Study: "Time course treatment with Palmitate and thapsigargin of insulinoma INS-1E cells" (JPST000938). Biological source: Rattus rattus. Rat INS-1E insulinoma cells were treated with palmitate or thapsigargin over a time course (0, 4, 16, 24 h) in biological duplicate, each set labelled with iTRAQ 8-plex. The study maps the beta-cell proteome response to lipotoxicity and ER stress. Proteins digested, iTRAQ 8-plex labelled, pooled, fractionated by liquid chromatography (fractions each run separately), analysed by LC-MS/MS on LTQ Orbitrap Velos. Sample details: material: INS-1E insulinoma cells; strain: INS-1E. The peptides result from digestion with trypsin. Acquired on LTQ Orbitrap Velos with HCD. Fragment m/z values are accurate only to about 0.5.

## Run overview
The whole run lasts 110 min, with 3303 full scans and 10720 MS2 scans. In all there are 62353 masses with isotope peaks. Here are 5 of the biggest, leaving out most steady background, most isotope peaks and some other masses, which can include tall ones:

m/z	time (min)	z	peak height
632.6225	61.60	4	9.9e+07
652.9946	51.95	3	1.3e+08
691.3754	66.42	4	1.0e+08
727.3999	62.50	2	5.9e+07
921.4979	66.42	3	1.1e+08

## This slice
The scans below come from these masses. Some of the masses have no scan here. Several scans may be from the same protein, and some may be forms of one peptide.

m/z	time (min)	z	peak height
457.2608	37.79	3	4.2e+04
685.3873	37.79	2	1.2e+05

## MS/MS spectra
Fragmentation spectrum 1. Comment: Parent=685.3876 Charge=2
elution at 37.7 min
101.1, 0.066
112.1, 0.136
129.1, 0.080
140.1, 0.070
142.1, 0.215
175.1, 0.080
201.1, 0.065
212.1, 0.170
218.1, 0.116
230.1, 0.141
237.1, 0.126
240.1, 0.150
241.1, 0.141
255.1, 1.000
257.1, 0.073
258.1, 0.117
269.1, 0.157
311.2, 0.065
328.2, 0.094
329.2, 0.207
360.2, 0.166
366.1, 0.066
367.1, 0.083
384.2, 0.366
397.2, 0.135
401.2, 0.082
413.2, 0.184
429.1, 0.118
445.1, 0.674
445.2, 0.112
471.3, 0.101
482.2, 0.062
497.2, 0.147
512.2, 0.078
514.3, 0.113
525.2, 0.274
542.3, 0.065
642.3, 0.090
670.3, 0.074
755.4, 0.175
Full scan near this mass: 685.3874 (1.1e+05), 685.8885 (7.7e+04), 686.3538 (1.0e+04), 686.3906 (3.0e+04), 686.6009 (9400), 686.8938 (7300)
Putative peptide: (+42.01)-VLESVVADLLNR
Confidence: 98%
Runners-up: n/a
Peak identities: b1 at 142.1, y1 at 175.1, b2-H2O at 237.1, b2 at 255.1, b3-H2O at 366.1, b3 at 384.2, b4 at 471.3, y4-H2O at 497.2, a5 at 542.3

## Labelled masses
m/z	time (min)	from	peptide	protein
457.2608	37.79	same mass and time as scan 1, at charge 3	(+42.01)-VLESVVADLLNR	Vps13c
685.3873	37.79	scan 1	(+42.01)-VLESVVADLLNR	Vps13c